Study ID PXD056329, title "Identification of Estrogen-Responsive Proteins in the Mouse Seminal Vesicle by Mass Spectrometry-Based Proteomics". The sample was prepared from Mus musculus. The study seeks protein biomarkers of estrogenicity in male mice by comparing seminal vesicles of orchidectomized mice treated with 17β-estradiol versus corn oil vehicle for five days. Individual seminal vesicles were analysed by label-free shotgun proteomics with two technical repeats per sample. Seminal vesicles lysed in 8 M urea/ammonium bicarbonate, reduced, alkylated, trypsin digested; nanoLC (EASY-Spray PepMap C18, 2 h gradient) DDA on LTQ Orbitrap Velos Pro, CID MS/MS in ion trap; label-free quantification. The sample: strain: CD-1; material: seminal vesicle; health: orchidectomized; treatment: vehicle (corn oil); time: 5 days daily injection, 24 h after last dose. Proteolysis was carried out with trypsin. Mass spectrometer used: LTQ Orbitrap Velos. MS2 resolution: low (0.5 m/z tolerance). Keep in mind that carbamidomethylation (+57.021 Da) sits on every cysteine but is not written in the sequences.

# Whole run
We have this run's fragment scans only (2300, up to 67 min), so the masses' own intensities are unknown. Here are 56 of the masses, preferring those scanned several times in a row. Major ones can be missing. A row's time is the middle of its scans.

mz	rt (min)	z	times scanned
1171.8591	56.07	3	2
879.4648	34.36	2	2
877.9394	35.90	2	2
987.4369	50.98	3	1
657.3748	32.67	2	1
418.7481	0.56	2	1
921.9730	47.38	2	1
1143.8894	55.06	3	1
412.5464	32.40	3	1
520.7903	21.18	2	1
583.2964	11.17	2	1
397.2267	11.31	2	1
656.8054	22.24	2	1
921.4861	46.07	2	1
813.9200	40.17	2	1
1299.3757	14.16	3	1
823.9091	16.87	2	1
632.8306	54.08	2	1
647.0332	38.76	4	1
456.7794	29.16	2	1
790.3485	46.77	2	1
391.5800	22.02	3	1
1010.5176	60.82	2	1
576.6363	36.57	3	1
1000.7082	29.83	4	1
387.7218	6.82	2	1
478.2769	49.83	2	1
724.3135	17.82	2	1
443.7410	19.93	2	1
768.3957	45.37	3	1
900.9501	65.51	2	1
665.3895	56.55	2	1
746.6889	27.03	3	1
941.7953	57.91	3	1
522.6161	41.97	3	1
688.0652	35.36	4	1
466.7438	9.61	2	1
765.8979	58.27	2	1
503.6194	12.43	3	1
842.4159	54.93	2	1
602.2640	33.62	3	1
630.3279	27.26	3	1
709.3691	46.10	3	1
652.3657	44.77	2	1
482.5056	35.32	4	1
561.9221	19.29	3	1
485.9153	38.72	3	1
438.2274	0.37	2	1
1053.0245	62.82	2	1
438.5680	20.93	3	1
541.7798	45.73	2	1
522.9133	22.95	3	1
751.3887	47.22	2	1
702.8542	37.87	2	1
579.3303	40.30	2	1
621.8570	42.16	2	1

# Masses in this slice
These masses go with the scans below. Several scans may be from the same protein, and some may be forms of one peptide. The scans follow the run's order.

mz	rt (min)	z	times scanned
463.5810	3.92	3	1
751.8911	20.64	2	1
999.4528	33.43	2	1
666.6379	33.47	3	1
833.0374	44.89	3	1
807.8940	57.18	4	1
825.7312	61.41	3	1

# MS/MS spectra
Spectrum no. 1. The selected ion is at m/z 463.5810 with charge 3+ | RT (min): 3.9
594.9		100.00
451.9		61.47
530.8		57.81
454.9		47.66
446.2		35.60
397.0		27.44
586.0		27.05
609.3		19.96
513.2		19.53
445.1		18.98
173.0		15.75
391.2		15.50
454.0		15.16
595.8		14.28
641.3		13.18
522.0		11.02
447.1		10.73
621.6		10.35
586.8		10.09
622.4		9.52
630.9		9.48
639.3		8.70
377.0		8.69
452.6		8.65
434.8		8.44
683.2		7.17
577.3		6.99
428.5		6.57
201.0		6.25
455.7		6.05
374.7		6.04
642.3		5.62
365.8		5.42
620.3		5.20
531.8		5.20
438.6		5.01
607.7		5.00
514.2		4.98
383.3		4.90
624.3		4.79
What it could be: {"SLKGFSQQTQHK": "secure"}
Annotation: 594.9: y10(2+), 530.8: y9(2+), 397.0: y10(3+), 586.0: y10-H2O(2+), 513.2: y4, 173.0: a2, 641.3: y5, 522.0: y9-H2O(2+), 621.6: b11(2+), 434.8: y11(3+), 201.0: b2, 374.7: b7(2+), 642.3: y5 M+1, 365.8: b7-H2O(2+), 620.3: b6, 514.2: y4 M+1, 624.3: y5-NH3

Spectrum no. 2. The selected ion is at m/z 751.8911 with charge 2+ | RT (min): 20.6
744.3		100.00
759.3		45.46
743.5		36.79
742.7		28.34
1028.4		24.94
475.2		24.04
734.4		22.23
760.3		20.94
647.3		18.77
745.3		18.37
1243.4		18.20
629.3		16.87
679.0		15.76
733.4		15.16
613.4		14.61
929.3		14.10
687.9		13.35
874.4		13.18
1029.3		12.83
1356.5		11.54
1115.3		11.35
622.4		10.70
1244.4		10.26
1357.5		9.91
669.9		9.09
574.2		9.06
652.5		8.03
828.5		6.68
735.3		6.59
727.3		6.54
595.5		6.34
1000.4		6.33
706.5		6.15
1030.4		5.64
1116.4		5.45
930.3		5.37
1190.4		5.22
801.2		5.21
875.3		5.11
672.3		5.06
What it could be: {"GAALCRN(+0.98)GQVSQLK": "secure"}
Annotation: 744.3: b7, 759.3: y7, 742.7: parent-H2O(2+), 1028.4: b10, 475.2: y4, 760.3: y7 M+1, 745.3: b7 M+1, 1243.4: b12, 629.3: b6, 679.0: b13(2+) or y12-H2O(2+), 929.3: b9, 687.9: y12(2+), 874.4: y8, 1029.3: b10 M+1, 1356.5: b13, 1115.3: b11, 622.4: b12(2+), 1244.4: b12 M+1, 574.2: y5, 652.5: y11(2+), 727.3: b7-NH3, 1000.4: a10, 1116.4: b11 M+1, 930.3: b9 M+1, 1190.4: y10, 801.2: b8, 875.3: y8 M+1

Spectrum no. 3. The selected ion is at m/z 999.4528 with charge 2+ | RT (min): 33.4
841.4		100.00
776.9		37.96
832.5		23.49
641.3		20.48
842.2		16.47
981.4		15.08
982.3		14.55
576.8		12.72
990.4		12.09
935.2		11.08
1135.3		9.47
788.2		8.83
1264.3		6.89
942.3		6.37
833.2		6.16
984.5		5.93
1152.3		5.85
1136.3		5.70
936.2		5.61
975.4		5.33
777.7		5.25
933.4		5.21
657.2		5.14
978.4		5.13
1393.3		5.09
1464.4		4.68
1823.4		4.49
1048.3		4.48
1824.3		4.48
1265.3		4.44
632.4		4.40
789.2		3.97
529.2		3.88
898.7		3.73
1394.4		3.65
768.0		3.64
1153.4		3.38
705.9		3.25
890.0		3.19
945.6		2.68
What it could be: {"GGSDEAAEESLFMQSQRR": "secure"}
Annotation: 841.4: y14(2+), 776.9: y13(2+), 832.5: y14-H2O(2+), 641.3: y10(2+), 576.8: y9(2+), 990.4: parent-H2O(2+), 788.2: y6-NH3, 942.3: y16(2+), 933.4: b10, 657.2: y5-NH3, 632.4: y10-H2O(2+), 789.2: y6-NH3 M+1, 529.2: y4-NH3, 768.0: y13-H2O(2+), 705.9: y11(2+), 890.0: y15-H2O(2+)

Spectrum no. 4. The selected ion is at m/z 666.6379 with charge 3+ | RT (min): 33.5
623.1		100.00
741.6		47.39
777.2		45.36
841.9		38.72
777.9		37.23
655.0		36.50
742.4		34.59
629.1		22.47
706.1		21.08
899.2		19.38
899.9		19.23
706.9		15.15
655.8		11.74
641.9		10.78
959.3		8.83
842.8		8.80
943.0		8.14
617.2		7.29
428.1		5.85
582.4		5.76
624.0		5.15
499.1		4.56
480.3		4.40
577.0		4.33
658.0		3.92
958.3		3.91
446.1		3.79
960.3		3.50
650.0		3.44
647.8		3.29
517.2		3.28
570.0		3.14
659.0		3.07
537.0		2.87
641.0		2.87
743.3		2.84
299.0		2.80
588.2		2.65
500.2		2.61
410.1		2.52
Same neutral mass as scan 3, at another charge and at about the same time. Recurring here: that scan's y9(2+), y11(2+) and y13(2+).
What it could be: {"GGSDEAAEESLFMQSQRR": "probable"}
Annotation: 741.6: y12(2+), 777.2: y13(2+), 629.1: y16(3+), 706.1: y11(2+), 899.2: y15(2+), 499.1: b6-H2O, 577.0: y9(2+), 446.1: b5, 517.2: b6, 299.0: b4-H2O, 588.2: b7

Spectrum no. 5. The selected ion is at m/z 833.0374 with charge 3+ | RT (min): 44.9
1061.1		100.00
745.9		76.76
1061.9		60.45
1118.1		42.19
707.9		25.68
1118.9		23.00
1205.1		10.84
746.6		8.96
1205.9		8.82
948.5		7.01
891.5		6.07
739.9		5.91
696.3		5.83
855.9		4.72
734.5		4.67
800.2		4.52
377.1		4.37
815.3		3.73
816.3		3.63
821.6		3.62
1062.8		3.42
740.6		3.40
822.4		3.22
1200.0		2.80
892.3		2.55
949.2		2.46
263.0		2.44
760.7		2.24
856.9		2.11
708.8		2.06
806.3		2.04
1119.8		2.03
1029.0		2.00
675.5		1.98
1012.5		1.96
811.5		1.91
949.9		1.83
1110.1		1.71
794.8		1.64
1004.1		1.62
What it could be: {"VYNPQNAEDDM(+15.99)IEMEEERLR": "uncertain", "VYNPQNAEDDMIEM(+15.99)EEERLR": "uncertain"}
The fragments leave the site open.
Annotation under the best match: 1061.1: y17(2+), 745.9: y18(3+), 1118.1: y18(2+), 707.9: y17(3+), 948.5: y15(2+), 891.5: y14(2+), 855.9: y13(2+), 800.2: y19(3+), 377.1: b3, 263.0: b2

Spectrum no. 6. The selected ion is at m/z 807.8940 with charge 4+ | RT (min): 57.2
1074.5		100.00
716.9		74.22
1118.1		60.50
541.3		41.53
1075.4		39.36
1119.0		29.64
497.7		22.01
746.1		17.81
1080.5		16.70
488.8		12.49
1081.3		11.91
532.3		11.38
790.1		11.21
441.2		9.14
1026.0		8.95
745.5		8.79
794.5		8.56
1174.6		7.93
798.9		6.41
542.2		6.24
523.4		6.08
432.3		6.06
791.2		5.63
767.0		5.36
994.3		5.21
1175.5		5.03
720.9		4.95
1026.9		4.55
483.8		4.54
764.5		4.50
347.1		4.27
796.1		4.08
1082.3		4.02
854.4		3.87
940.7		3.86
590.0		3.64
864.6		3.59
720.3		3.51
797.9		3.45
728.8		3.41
What it could be: {"GHRDVQSTLSPGDQLYQVIQSWEHYRE": "uncertain"}
Annotation: 1074.5: y17(2+), 716.9: y17(3+), 1118.1: y18(2+), 541.3: b10(2+), 497.7: b9(2+), 746.1: y18(3+), 488.8: b9-H2O(2+), 532.3: b10-H2O(2+), 441.2: b8(2+), 1026.0: y16(2+), 1174.6: y19(2+), 994.3: b9, 347.1: b6(2+), 590.0: b11(2+)

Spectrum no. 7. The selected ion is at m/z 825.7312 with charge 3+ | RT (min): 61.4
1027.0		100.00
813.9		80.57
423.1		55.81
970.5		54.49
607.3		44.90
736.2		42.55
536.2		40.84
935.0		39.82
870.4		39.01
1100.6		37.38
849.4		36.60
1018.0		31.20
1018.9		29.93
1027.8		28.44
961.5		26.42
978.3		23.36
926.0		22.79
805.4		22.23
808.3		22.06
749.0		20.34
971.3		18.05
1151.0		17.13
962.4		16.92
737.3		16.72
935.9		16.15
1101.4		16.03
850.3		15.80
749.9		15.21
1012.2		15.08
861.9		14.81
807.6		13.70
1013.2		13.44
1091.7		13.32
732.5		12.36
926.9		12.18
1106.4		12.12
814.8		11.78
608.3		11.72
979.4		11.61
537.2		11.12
What it could be: {"LHDVNNDGFLDEQELEALFTR": "secure"}
Annotation: 1027.0: b18(2+), 813.9: b14(2+), 423.1: y3, 970.5: b17(2+), 607.3: y5, 736.2: y6, 536.2: y4, 935.0: b16(2+), 870.4: b15(2+), 1100.6: b19(2+), 849.4: y7, 1018.0: b18-H2O(2+), 978.3: y8, 926.0: b16-H2O(2+), 808.3: b7, 1151.0: b20(2+), 737.3: y6 M+1, 850.3: y7 M+1, 1012.2: b9, 732.5: y12(2+), 1106.4: y9, 608.3: y5 M+1, 979.4: y8 M+1, 537.2: y4 M+1

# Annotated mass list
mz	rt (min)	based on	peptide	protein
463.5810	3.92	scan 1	SLKGFSQQTQHK	Semenoclotin (Q62216)
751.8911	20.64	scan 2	GAALCRN(+0.98)GQVSQLK	Semenoclotin (Q62216)
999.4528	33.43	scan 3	GGSDEAAEESLFMQSQRR	Semenoclotin (Q62216)
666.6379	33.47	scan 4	GGSDEAAEESLFMQSQRR	Semenoclotin (Q62216)
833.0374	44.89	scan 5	VYNPQNAEDDM(+15.99)IEMEEERLR (site uncertain)	Nucb2
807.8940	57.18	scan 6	GHRDVQSTLSPGDQLYQVIQSWEHYRE (uncertain)	Pglyrp1, if the peptide is right
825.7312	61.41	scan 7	LHDVNNDGFLDEQELEALFTR	Nucb2

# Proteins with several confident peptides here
- Scans 1, 2, 3 and 4: 3 peptides of Semenoclotin (Q62216). These scans cover residues 53-70, 93-106 and 272-283 of its 375 residues.
- Scans 5 and 7: 2 peptides of Nucleobindin-2 (Nucb2, P81117). These scans cover residues 252-272 and 277-296 of its 420 residues.